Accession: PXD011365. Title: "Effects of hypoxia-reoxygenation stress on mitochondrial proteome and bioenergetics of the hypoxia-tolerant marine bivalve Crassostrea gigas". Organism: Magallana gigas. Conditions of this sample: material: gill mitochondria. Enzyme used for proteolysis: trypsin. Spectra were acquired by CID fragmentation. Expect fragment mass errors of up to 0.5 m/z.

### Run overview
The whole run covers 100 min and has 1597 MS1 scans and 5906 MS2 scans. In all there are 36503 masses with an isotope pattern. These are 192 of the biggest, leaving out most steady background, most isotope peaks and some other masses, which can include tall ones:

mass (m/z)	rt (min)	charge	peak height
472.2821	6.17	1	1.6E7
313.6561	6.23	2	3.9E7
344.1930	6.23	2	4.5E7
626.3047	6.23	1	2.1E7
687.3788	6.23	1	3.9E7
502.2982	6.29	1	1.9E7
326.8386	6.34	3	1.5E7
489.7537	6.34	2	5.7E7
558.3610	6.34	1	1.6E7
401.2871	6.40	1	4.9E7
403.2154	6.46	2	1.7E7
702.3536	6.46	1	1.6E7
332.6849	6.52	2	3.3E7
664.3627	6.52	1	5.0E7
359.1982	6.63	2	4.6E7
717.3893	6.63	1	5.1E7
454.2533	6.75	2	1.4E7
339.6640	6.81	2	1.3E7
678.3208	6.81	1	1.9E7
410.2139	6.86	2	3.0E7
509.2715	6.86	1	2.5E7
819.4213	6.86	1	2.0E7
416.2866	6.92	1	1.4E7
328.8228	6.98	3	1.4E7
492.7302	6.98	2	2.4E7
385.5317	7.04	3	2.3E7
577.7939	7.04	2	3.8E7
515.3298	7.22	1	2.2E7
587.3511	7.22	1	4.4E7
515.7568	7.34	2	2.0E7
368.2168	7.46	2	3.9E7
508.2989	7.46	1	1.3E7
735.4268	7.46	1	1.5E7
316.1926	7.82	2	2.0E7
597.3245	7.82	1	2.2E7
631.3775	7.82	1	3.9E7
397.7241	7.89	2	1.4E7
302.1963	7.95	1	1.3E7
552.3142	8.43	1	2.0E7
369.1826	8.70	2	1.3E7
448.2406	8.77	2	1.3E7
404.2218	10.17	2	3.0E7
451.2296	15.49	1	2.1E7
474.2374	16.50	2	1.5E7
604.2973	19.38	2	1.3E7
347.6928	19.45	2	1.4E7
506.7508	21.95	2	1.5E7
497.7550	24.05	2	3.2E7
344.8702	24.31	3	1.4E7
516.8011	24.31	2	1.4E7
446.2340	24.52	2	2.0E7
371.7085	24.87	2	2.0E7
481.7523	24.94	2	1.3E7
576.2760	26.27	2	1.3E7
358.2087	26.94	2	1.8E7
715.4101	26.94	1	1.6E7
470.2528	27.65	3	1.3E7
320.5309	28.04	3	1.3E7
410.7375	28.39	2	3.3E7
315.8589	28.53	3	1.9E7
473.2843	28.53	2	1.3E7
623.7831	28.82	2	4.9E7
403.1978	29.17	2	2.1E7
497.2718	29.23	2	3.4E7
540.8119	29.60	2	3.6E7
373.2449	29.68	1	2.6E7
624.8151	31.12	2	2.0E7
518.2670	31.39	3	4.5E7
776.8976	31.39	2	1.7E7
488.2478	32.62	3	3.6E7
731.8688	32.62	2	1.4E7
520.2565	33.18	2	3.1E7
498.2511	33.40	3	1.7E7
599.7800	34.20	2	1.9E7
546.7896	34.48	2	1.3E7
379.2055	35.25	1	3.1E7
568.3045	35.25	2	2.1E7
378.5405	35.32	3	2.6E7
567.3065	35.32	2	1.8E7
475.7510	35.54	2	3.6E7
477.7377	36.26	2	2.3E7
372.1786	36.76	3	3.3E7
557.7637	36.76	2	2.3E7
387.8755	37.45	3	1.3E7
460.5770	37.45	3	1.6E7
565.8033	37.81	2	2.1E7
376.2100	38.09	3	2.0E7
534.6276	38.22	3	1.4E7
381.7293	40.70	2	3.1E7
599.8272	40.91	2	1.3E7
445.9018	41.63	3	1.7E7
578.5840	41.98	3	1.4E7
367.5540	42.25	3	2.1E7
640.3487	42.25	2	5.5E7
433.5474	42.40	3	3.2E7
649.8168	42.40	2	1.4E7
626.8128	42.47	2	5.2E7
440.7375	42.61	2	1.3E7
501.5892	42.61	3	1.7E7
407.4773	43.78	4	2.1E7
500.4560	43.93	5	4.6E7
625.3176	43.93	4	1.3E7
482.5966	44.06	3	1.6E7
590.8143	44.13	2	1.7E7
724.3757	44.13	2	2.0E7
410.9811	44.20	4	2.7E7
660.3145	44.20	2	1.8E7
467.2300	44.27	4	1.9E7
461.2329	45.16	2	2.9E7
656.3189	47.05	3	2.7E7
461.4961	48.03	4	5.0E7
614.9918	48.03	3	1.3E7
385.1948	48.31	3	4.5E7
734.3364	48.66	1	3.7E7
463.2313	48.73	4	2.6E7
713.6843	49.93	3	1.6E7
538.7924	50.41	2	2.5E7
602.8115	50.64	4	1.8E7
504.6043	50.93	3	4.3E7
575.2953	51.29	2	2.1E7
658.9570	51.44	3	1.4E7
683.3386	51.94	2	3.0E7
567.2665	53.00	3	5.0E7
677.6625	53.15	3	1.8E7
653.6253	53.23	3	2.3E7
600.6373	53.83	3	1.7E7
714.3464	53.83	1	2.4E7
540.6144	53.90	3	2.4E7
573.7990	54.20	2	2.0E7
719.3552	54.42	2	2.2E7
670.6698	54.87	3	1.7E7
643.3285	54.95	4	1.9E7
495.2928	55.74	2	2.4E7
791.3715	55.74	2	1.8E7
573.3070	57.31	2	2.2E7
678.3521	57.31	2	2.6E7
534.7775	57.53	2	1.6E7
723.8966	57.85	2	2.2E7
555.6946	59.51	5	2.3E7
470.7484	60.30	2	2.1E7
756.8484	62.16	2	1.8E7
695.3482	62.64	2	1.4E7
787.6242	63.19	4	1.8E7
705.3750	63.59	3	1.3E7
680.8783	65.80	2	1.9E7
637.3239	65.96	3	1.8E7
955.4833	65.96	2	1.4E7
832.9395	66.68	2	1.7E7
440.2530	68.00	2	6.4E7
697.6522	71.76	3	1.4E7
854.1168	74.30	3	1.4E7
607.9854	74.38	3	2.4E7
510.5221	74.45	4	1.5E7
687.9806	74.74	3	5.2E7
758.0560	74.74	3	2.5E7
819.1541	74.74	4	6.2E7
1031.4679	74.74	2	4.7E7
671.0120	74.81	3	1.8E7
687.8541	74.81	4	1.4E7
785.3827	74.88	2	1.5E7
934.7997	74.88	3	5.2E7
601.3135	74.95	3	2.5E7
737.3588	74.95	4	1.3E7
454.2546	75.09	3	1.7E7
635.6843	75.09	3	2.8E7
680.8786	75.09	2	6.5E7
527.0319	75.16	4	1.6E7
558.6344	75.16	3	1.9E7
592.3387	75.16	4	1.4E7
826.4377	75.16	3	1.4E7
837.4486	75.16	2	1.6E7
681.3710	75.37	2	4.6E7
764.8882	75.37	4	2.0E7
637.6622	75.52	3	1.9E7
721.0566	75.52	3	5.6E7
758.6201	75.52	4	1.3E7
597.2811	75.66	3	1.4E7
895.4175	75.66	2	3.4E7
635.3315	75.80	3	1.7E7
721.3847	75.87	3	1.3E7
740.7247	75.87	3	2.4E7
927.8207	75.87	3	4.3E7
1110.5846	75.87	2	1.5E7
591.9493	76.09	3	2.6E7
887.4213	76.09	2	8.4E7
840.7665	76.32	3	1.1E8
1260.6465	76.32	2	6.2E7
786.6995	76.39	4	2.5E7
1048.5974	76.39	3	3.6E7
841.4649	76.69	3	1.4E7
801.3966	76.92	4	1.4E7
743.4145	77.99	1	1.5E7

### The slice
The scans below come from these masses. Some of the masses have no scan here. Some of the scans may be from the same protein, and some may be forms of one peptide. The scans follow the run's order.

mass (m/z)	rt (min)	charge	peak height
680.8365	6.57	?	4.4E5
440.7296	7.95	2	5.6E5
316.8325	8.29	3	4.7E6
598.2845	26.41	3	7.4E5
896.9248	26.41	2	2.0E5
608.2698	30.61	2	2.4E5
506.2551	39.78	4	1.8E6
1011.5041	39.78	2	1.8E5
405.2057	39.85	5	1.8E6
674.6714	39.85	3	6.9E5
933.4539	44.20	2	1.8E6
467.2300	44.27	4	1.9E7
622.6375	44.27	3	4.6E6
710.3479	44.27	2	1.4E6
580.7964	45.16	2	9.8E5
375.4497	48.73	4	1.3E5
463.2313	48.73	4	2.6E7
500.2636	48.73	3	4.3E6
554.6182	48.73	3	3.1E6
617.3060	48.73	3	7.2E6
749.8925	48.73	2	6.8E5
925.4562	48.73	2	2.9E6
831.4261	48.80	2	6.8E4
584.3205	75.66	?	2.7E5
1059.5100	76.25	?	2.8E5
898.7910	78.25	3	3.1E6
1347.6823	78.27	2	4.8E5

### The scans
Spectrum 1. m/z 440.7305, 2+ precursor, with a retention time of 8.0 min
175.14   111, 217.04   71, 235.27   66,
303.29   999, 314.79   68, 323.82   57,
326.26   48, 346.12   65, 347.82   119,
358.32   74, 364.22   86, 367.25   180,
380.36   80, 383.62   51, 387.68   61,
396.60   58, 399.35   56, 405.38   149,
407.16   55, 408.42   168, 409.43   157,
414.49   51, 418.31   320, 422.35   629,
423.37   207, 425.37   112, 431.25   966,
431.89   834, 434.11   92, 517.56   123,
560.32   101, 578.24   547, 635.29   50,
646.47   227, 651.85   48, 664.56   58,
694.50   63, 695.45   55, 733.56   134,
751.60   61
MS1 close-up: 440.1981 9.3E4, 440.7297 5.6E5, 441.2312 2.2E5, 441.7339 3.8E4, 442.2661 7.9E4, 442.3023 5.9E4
Peptide call: FSEVDKR - very high, 99%
Source protein: Uncharacterized protein (CGI_10025090, K1RXE8, Magallana gigas)
Assignments: y1 (175.14), b2-H2O (217.04), b2 (235.27), y2 (303.29), y5(2+) (323.82), b3-H2O (346.12), b3 (364.22), y6(2+) (367.25), y3 (418.31), p-H2O(2+) (431.25), y4 (517.56), b5-H2O (560.32), b5 (578.24), y5 (646.47), y6 (733.56)

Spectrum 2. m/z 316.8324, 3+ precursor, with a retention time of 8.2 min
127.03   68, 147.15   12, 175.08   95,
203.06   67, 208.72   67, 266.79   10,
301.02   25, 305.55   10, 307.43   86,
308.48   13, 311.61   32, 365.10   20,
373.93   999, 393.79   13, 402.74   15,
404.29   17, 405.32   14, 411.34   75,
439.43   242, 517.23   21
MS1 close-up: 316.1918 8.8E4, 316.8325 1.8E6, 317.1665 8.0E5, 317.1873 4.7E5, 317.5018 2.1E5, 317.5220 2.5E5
Peptide call: NSNTKEQK - very low, 30%
Source protein: Ankyrin repeat and LEM domain-containing protein 2 (CGI_10005692, K1QCT4, Magallana gigas), if the peptide is right
Assignments: y6-H2O(2+) (365.10), y6(2+) (373.93)

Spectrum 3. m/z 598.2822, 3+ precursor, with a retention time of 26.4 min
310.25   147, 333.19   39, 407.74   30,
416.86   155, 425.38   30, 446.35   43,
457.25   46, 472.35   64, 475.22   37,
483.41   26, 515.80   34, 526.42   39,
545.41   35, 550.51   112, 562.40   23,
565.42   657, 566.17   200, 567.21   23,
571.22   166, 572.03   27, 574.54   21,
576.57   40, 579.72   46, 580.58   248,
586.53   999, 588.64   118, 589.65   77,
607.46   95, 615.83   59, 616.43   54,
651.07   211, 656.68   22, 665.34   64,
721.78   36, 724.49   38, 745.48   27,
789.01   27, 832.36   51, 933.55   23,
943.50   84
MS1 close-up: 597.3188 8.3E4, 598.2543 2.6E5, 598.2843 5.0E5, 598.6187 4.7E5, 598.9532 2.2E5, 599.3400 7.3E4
Peptide call: ESEM(+15.99)SNRPTEAVIGEK - very high, 99%
Source protein: Muscle LIM protein Mlp84B (CGI_10003462, K1R781, Magallana gigas)
Assignments: y3 (333.19), b7-H2O(2+) (416.86), y4 (446.35), y9(2+) (472.35), b4-H2O (475.22), b9-H2O(2+) (515.80), y5 (545.41), y10(2+) (550.51), b10-H2O(2+) or b10-NH3(2+) (580.58), y11(2+) (607.46), y6 (616.43), y12(2+) (651.07), y13(2+) (724.49), y7 (745.48), y14(2+) (789.01), y9 (943.50)

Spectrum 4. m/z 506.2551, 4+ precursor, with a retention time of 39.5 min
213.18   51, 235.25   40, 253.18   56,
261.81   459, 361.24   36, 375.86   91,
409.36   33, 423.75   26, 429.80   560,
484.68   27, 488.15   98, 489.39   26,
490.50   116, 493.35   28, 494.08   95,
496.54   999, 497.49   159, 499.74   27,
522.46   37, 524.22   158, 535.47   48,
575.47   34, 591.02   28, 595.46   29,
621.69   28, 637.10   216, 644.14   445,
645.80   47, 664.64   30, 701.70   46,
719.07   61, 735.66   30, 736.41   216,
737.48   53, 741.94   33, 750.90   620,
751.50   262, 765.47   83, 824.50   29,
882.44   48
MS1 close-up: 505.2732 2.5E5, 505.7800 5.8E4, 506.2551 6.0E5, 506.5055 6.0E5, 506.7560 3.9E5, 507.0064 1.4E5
Peptide call: RGM(+15.99)YPDPARPDIDLRPH - very high, 99%
Source protein: NADH dehydrogenase [ubiquinone] 1 alpha subcomplex subunit 4 (A0A8W8ND54, Magallana gigas)
Assignments: y2-H2O (235.25), y2 (253.18), y4(2+) (261.81), b3 (361.24), y6(2+) (375.86), y3 (409.36), y11(3+) (429.80), y4 (522.46), b4 (524.22), y10(2+) (595.46), b11(2+) (637.10), y11(2+) (644.14), y12(2+) (701.70), b6 (736.41), b6 iso1 (737.48), b13(2+) (750.90)

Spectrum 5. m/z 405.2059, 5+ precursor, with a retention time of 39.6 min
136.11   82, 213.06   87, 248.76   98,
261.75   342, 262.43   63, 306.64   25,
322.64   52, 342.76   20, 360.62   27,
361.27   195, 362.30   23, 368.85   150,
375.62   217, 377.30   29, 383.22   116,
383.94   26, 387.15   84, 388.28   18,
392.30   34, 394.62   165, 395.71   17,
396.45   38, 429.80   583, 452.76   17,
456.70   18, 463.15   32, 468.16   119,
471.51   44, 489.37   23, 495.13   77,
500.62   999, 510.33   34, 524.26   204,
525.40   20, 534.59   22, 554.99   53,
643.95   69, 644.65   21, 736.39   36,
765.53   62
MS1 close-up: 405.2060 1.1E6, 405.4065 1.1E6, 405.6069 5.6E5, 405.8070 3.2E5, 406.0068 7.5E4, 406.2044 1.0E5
The same neutral mass as scan 4, in a different charge state and at about the same time. The peaks in common include that scan's b3, b4, b6, y4(2+), y11(2+) and y11(3+).
Peptide call: RGM(+15.99)YPDPARPDIDLRPH - very high, 99%
Source protein: NADH dehydrogenase [ubiquinone] 1 alpha subcomplex subunit 4 (A0A8W8ND54, Magallana gigas)
Assignments: immonium Y (136.11), y4(2+) (261.75), b3 (361.27), b3 iso1 (362.30), b6(2+) (368.85), y3-NH3 (392.30), y11(3+) (429.80), y12(3+) (468.16), y13(3+) (500.62), b4 (524.26), b4 iso1 (525.40), y11(2+) (643.95), b6 (736.39)

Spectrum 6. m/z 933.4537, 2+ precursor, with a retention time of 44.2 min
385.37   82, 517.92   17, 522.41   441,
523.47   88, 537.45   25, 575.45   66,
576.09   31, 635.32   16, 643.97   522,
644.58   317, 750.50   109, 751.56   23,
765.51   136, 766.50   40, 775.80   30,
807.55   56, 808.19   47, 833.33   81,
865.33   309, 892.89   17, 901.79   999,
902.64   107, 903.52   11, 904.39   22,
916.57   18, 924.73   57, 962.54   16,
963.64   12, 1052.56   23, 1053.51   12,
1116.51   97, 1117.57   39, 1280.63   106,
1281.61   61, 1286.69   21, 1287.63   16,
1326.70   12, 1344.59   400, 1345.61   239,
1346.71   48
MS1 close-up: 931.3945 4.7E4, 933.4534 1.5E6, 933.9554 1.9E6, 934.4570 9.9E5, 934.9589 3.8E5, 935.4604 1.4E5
Peptide call: GM(+15.99)YPDPARPDIDLRPH - high, 90%
Source protein: NADH dehydrogenase [ubiquinone] 1 alpha subcomplex subunit 4 (A0A8W8ND54, Magallana gigas)
Assignments: y4 (522.41), y4 iso1 (523.47), y11(2+) (643.97), y6 (750.50), y6 iso1 (751.56), b14(2+) (807.55), y7 (865.33), b8 (904.39), y8 (962.54), y8 iso1 (963.64), b10 (1116.51), b10 iso1 (1117.57), y11 (1286.69), y11 iso1 (1287.63), b12-H2O (1326.70), b12 (1344.59), b12 iso1 (1345.61)

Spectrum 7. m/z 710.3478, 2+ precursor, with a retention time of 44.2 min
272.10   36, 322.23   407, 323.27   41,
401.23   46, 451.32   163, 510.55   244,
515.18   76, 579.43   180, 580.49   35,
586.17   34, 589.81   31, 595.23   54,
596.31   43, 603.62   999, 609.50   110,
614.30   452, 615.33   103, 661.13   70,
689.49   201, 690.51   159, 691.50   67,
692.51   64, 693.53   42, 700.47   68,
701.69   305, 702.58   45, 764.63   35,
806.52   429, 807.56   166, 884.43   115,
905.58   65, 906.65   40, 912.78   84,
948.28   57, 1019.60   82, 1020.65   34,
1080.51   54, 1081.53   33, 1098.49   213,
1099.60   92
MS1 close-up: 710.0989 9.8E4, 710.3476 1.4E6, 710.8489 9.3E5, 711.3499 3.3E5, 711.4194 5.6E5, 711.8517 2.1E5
Peptide call: (+42.01)-GDGENVVQKEFR - very high, 99%
Source protein: NADH dehydrogenase [ubiquinone] 1 beta subcomplex subunit 10 (A0A8W8MTE9, Magallana gigas)
Assignments: b3 (272.10), y2 (322.23), b4 (401.23), y3 (451.32), y8(2+) (510.55), b5 (515.18), y4 (579.43), y4 iso1 (580.49), y10(2+) (603.62), b6 (614.30), b6 iso1 (615.33), y11(2+) (661.13), y5-H2O (689.49), p-H2O(2+) (701.69), y6 (806.52), y6 iso1 (807.56), y7 (905.58), y7 iso1 (906.65), y8 (1019.60), y8 iso1 (1020.65), b10-H2O (1080.51), b10 (1098.49), b10 iso1 (1099.60)

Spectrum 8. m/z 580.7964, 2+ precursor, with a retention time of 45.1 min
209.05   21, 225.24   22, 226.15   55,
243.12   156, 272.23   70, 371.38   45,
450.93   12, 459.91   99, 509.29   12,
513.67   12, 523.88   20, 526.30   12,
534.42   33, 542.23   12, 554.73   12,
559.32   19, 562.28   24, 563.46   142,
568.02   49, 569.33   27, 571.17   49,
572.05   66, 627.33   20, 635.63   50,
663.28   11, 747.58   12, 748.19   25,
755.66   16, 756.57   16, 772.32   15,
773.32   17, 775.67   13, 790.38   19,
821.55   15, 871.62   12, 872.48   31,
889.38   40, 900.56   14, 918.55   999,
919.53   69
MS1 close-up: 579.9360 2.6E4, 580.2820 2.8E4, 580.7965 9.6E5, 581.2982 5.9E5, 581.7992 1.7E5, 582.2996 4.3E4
Peptide call: NQPWTYVPR - very high, 99%
Source protein: Uncharacterized protein (CGI_10015117, K1R1W7, Magallana gigas)
Assignments: b2-H2O (225.24), b2-NH3 (226.15), b2 (243.12), y2 (272.23), y3 (371.38), y7(2+) (459.91), y8(2+) (523.88), b4 (526.30), y4 (534.42), p-H2O(2+) (572.05), b5 (627.33), b6 (790.38), b7-NH3 (872.48), b7 (889.38), y7 (918.55), y7 iso1 (919.53)

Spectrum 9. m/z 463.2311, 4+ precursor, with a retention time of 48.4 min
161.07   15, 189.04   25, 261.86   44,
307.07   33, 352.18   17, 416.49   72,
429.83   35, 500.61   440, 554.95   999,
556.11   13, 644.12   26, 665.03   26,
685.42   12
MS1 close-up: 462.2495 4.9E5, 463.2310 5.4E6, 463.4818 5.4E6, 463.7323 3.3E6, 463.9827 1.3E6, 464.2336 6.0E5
Compared with scan 4, this peptide measures about 172.10 Da lighter. Recurring here: that scan's y4(2+), y11(2+) and y11(3+). Shifted by that mass, divided by the ion's charge: that scan's b3 to 189.04 (b2 here), b4 to 352.18 (b3 here), b13(2+) to 665.03 (b12(2+) here).
Peptide call: GMYPDPARPDIDLRPH - high, 90%
Source protein: NADH dehydrogenase [ubiquinone] 1 alpha subcomplex subunit 4 (A0A8W8ND54, Magallana gigas)
Assignments: a2 (161.07), b2 (189.04), y4(2+) (261.86), b3 (352.18), y11(3+) (429.83), y13(3+) (500.61), y14(3+) (554.95), y11(2+) (644.12), b12(2+) (665.03)

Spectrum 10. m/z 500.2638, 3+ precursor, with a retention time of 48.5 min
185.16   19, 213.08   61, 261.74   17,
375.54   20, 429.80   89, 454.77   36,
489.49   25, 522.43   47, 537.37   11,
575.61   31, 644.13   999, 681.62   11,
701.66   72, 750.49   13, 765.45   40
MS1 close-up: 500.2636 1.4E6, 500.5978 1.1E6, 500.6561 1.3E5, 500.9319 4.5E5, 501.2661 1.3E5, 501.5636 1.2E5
Compared with scan 9, this peptide measures about 351.13 Da lighter. The two peak together, so the shorter may have broken off the longer in the ion source. Shared peaks include that scan's y11(2+) and y11(3+). Shifted by that mass, divided by the ion's charge: scan 9's b12(2+) to 489.49 (b9(2+) here).
Peptide call: PDPARPDIDLRPH - high, 90%
Source protein: NADH dehydrogenase [ubiquinone] 1 alpha subcomplex subunit 4 (A0A8W8ND54, Magallana gigas)
Assignments: b2 (213.08), y11(3+) (429.80), b9(2+) (489.49), y4 (522.43), b5 (537.37), y11(2+) (644.13), y12(2+) (701.66), y6 (750.49)

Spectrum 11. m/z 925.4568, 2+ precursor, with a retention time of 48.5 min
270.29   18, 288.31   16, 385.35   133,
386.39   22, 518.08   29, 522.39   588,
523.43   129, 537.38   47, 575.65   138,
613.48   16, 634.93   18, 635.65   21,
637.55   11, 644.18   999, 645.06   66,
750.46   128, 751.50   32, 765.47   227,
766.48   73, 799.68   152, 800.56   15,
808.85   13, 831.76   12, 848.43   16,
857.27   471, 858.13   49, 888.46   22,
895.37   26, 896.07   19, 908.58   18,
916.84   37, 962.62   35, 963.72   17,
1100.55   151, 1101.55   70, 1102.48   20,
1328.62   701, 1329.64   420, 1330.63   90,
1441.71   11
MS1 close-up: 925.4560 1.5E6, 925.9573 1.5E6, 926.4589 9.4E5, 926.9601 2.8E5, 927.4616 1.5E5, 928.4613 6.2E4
Compared with scan 6, this peptide measures about 15.99 Da lighter. Shared peaks include that scan's y4, y6, y8 and y11(2+). Shifted by that mass, divided by the ion's charge: scan 6's b8 to 888.46, b10 to 1100.55, b12 to 1328.62, b14(2+) to 799.68.
Peptide call: GMYPDPARPDIDLRPH - very high, 99%
Source protein: NADH dehydrogenase [ubiquinone] 1 alpha subcomplex subunit 4 (A0A8W8ND54, Magallana gigas)
Assignments: y4 (522.39), y4 iso1 (523.43), y11(2+) (644.18), y6 (750.46), y6 iso1 (751.50), b14(2+) (799.68), y7-NH3 (848.43), b8 (888.46), y8 (962.62), y8 iso1 (963.72), b10 (1100.55), b12 (1328.62), b12 iso1 (1329.64), b13 (1441.71)

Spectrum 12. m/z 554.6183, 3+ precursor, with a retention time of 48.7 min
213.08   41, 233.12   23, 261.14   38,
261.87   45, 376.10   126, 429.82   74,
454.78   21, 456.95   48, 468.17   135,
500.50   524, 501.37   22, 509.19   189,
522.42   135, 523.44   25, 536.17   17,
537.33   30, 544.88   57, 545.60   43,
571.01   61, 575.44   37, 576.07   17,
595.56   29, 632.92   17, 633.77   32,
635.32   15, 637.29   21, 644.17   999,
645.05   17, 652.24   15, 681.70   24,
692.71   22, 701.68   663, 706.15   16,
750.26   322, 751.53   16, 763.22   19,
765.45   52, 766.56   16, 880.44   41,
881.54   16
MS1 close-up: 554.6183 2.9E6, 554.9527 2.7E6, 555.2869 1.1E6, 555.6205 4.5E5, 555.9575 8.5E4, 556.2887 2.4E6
Compared with scan 10, this peptide measures about 163.06 Da heavier. The two peak together, so the shorter may have broken off the longer in the ion source. The peaks in common include that scan's y4, y11(2+) and y12(2+). Shifted by that mass, divided by the ion's charge: scan 10's b2 to 376.10 (b3 here), b9(2+) to 571.01 (b10(2+) here).
Peptide call: YPDPARPDIDLRPH - high, 90%
Source protein: NADH dehydrogenase [ubiquinone] 1 alpha subcomplex subunit 4 (A0A8W8ND54, Magallana gigas)
Assignments: a2 (233.12), b2 (261.14), y4(2+) (261.87), b3 (376.10), b8(2+) (456.95), y12(3+) (468.17), y13(3+) (500.50), y4 (522.42), y4 iso1 (523.44), b10(2+) (571.01), y10(2+) (595.56), y5 (637.29), y11(2+) (644.17), y12(2+) (701.68), y6 or y13(2+) (750.26)

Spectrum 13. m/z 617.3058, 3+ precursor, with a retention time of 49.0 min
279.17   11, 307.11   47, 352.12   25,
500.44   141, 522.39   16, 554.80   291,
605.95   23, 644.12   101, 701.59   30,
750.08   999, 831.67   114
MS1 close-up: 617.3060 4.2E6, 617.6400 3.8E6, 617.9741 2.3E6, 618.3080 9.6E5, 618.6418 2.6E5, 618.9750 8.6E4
The same neutral mass as scan 9, in a different charge state. The peaks in common include scan 9's b3, y11(2+), y13(3+) and y14(3+).
Peptide call: GMYPDPARPDIDLRPH - high, 90%
Source protein: NADH dehydrogenase [ubiquinone] 1 alpha subcomplex subunit 4 (A0A8W8ND54, Magallana gigas)
Assignments: b3 (352.12), y13(3+) (500.44), y4 (522.39), y14(3+) (554.80), y11(2+) (644.12), y12(2+) (701.59), y13(2+) (750.08), y14(2+) (831.67)

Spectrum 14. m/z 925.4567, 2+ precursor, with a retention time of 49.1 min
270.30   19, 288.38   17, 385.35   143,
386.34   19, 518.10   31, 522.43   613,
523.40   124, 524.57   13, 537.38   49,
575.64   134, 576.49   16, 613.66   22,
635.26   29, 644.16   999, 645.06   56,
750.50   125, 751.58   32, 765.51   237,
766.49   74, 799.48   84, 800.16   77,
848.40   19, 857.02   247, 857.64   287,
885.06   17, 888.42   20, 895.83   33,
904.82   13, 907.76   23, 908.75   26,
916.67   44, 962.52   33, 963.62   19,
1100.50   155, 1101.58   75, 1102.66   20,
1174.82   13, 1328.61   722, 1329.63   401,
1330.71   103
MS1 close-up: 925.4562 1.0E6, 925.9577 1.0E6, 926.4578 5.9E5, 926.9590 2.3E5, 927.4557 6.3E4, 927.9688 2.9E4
The same precursor as scan 11. Recurring here: scan 11's b8, b10, b12, b14(2+), y4, y6, y8 and y11(2+).
Peptide call: GMYPDPARPDIDLRPH - high, 90%
Source protein: NADH dehydrogenase [ubiquinone] 1 alpha subcomplex subunit 4 (A0A8W8ND54, Magallana gigas)
Assignments: y4 (522.43), y4 iso1 (523.40), y11(2+) (644.16), y6 (750.50), y6 iso1 (751.58), b14(2+) (799.48), y7-NH3 (848.40), b8 (888.42), p-H2O(2+) (916.67), y8 (962.52), y8 iso1 (963.62), b10 (1100.50), b12 (1328.61), b12 iso1 (1329.63)

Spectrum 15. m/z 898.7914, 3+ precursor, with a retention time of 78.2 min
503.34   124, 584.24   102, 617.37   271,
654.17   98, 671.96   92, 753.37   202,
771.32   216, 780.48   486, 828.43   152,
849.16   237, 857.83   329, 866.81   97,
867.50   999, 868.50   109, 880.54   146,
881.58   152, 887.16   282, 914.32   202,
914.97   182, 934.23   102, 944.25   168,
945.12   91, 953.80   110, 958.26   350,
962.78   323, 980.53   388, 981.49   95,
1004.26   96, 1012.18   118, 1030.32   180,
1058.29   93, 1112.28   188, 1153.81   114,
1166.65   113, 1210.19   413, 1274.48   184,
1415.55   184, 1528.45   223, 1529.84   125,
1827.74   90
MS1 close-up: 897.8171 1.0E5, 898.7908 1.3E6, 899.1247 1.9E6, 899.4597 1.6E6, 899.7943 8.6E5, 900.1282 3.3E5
Peptide call: SLTGLEAVGDTLEELWISYNNIEK - high, 90%
Source protein: Dynein axonemal light chain 1 (A0A8W8I203, Magallana gigas)
Assignments: y4 (503.34), y5 (617.37), b8-H2O (753.37), b8 (771.32), y6 (780.48), b9 (828.43), b16-H2O(2+) (849.16), b16(2+) (857.83), y7 (867.50), y7 iso1 (868.50), b17(2+) (914.32), y15(2+) (934.23), b18(2+) (958.26), y16(2+) (962.78), y8 (980.53), y8 iso1 (981.49), y17(2+) (1012.18), y19(2+) (1112.28), b21(2+) (1153.81), y9 (1166.65), b22(2+) (1210.19), b23(2+) (1274.48)

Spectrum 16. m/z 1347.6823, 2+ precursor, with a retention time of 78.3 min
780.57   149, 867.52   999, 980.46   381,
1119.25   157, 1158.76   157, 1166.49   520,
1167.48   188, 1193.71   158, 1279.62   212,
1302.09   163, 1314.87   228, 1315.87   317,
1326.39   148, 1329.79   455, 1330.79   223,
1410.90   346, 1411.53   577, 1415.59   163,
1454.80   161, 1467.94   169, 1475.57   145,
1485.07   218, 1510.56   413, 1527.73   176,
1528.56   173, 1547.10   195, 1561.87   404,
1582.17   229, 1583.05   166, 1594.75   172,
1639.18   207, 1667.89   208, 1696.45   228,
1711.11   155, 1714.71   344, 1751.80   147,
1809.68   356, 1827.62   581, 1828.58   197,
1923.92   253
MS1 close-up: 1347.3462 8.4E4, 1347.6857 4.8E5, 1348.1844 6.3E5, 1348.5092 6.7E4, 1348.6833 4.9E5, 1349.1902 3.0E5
The same neutral mass as scan 15, at another charge and at about the same time. Shared peaks include that scan's y6, y7, y8 and y9.
Peptide call: SLTGLEAVGDTLEELWISYNNIEK - high, 90%
Source protein: Dynein axonemal light chain 1 (A0A8W8I203, Magallana gigas)
Assignments: y6 (780.57), y7 (867.52), y8 (980.46), y9 (1166.49), y9 iso1 (1167.48), y10 (1279.62), b14 (1415.59), b16 (1714.71), y14 (1751.80), y16 (1923.92)

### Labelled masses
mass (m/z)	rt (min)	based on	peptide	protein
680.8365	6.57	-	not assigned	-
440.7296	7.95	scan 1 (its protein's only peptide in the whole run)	FSEVDKR	Uncharacterized protein (K1RXE8) (rests on one peptide)
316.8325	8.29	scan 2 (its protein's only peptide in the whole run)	NSNTKEQK (only a guess)	Ankyrin repeat and LEM domain-containing protein 2 (K1QCT4), if the peptide is right (rests on one peptide)
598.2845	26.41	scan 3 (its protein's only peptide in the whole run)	ESEM(+15.99)SNRPTEAVIGEK	Muscle LIM protein Mlp84B (K1R781) (rests on one peptide)
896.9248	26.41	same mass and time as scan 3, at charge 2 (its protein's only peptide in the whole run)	ESEM(+15.99)SNRPTEAVIGEK	Muscle LIM protein Mlp84B (K1R781) (rests on one peptide)
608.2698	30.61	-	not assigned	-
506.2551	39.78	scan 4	RGM(+15.99)YPDPARPDIDLRPH	NADH dehydrogenase [ubiquinone] 1 alpha subcomplex subunit 4 (A0A8W8ND54)
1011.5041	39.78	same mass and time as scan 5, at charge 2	RGM(+15.99)YPDPARPDIDLRPH	NADH dehydrogenase [ubiquinone] 1 alpha subcomplex subunit 4 (A0A8W8ND54)
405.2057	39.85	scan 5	RGM(+15.99)YPDPARPDIDLRPH	NADH dehydrogenase [ubiquinone] 1 alpha subcomplex subunit 4 (A0A8W8ND54)
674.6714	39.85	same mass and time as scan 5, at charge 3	RGM(+15.99)YPDPARPDIDLRPH	NADH dehydrogenase [ubiquinone] 1 alpha subcomplex subunit 4 (A0A8W8ND54)
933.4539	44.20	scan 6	GM(+15.99)YPDPARPDIDLRPH	NADH dehydrogenase [ubiquinone] 1 alpha subcomplex subunit 4 (A0A8W8ND54)
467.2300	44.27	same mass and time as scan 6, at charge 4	GM(+15.99)YPDPARPDIDLRPH	NADH dehydrogenase [ubiquinone] 1 alpha subcomplex subunit 4 (A0A8W8ND54)
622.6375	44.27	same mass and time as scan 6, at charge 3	GM(+15.99)YPDPARPDIDLRPH	NADH dehydrogenase [ubiquinone] 1 alpha subcomplex subunit 4 (A0A8W8ND54)
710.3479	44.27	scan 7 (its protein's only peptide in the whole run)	(+42.01)-GDGENVVQKEFR	NADH dehydrogenase [ubiquinone] 1 beta subcomplex subunit 10 (A0A8W8MTE9) (rests on one peptide)
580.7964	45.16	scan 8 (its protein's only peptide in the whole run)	NQPWTYVPR	Uncharacterized protein (K1R1W7) (rests on one peptide)
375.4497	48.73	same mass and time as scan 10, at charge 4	PDPARPDIDLRPH	NADH dehydrogenase [ubiquinone] 1 alpha subcomplex subunit 4 (A0A8W8ND54)
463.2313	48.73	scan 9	GMYPDPARPDIDLRPH	NADH dehydrogenase [ubiquinone] 1 alpha subcomplex subunit 4 (A0A8W8ND54)
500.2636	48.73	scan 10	PDPARPDIDLRPH	NADH dehydrogenase [ubiquinone] 1 alpha subcomplex subunit 4 (A0A8W8ND54)
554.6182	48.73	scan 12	YPDPARPDIDLRPH	NADH dehydrogenase [ubiquinone] 1 alpha subcomplex subunit 4 (A0A8W8ND54)
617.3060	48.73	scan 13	GMYPDPARPDIDLRPH	NADH dehydrogenase [ubiquinone] 1 alpha subcomplex subunit 4 (A0A8W8ND54)
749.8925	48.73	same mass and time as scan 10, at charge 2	PDPARPDIDLRPH	NADH dehydrogenase [ubiquinone] 1 alpha subcomplex subunit 4 (A0A8W8ND54)
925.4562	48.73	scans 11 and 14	GMYPDPARPDIDLRPH	NADH dehydrogenase [ubiquinone] 1 alpha subcomplex subunit 4 (A0A8W8ND54)
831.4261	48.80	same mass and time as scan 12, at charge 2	YPDPARPDIDLRPH	NADH dehydrogenase [ubiquinone] 1 alpha subcomplex subunit 4 (A0A8W8ND54)
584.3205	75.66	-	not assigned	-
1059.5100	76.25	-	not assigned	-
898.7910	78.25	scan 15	SLTGLEAVGDTLEELWISYNNIEK	Dynein axonemal light chain 1 (A0A8W8I203)
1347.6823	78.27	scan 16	SLTGLEAVGDTLEELWISYNNIEK	Dynein axonemal light chain 1 (A0A8W8I203)

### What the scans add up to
- Scans 4, 5, 6, 9, 10, 11, 12, 13 and 14: 4 peptides of NADH dehydrogenase [ubiquinone] 1 alpha subcomplex subunit 4 (A0A8W8ND54, Magallana gigas). These scans cover residues 88-104 of its 104 residues.